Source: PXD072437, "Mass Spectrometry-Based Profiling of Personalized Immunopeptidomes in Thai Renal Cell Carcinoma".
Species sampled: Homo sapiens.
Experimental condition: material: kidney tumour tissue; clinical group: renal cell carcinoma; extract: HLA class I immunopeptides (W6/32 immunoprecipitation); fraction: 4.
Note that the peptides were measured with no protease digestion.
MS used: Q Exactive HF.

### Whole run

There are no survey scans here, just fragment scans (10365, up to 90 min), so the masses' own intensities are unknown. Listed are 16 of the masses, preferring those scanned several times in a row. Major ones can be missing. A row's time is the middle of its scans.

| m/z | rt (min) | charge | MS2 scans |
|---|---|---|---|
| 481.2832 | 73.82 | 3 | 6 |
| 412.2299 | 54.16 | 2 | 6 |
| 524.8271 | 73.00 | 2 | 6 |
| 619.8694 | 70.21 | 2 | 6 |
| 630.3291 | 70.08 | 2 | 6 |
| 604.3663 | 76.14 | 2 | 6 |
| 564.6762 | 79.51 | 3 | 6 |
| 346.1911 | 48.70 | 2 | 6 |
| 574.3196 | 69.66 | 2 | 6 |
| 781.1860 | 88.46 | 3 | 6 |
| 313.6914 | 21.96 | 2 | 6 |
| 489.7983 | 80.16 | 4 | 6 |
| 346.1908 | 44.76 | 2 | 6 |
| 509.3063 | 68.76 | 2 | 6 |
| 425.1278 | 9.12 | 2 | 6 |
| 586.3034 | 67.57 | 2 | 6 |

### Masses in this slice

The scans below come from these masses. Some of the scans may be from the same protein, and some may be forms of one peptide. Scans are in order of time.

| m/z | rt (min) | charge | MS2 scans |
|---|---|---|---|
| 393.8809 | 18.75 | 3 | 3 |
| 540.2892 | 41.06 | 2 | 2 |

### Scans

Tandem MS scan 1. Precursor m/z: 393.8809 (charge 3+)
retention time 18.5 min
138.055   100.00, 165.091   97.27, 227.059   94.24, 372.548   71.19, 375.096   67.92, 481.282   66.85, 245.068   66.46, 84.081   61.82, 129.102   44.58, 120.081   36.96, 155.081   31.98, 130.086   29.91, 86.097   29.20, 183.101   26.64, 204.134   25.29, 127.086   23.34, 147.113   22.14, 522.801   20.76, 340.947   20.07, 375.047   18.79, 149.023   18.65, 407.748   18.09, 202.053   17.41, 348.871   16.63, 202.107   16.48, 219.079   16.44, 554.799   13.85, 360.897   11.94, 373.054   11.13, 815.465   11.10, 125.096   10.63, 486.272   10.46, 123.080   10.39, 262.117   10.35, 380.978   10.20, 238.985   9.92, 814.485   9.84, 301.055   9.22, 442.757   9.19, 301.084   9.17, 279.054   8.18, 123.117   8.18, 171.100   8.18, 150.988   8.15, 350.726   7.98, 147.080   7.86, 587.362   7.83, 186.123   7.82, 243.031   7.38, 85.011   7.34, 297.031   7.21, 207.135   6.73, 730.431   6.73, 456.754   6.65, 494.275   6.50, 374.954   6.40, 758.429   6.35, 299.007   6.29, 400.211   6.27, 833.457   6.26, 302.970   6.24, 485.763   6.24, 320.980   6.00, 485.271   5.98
First choice: AM[Oxidation]FNIRNIGK [0.99]
Protein: Small ribosomal subunit protein eS1 (RPS3A, P61247)
Fragment assignments: 372.55 precursor-CH4SO+++, 481.28 y8++, 84.08 imm. K-NH3, 129.10 y1-H2O, 120.08 imm. F, 155.08 b2-CH4SO, 130.09 y1-NH3, 86.10 imm. L/I, 204.13 y2, 147.11 y1, 522.80 y9-CH4SO++, 407.75 y7++, 219.08 b2, 554.80 y9++, 814.49 y7, 350.73 y6++, 587.36 y5, 186.12 y2-H2O

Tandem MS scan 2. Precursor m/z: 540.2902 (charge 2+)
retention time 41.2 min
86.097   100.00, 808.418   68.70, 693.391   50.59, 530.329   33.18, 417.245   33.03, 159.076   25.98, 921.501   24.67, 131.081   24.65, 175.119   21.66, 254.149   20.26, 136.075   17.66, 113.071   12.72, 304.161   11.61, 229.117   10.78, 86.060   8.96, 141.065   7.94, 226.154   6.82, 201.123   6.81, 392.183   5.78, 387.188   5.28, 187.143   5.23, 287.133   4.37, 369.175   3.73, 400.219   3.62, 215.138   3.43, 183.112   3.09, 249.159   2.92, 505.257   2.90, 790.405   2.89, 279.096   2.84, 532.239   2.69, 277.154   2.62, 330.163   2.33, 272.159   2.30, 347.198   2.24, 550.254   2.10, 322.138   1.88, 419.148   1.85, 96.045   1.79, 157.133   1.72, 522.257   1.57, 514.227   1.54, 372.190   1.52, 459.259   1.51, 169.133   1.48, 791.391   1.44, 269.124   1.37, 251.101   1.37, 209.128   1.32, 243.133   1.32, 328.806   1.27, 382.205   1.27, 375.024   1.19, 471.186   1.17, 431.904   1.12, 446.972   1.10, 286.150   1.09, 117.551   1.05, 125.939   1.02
First choice: EISGYIIER [0.99]
Protein: Titin (TTN, Q8WZ42)
Fragment assignments: 86.10 imm. L/I, 693.39 y5, 530.33 y4, 417.25 y3, 175.12 y1, 136.08 imm. Y, 304.16 y2, 201.12 int IS, 387.19 b4, 287.13 y2-NH3, 369.18 b4-H2O, 400.22 y3-NH3, 215.14 a2, 183.11 int IS-H2O, 249.16 int YI-CO, 532.24 b5-H2O, 277.15 int YI, 330.16 b3, 347.20 y5++, 550.25 b5, 522.26 a5, 243.13 b2, 286.15 y2-H2O

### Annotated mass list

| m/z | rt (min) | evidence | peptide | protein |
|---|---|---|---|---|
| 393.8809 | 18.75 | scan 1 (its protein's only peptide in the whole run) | AM[Oxidation]FNIRNIGK | RPS3A (rests on one peptide) |
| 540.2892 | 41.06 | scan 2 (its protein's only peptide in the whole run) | EISGYIIER | TTN (rests on one peptide) |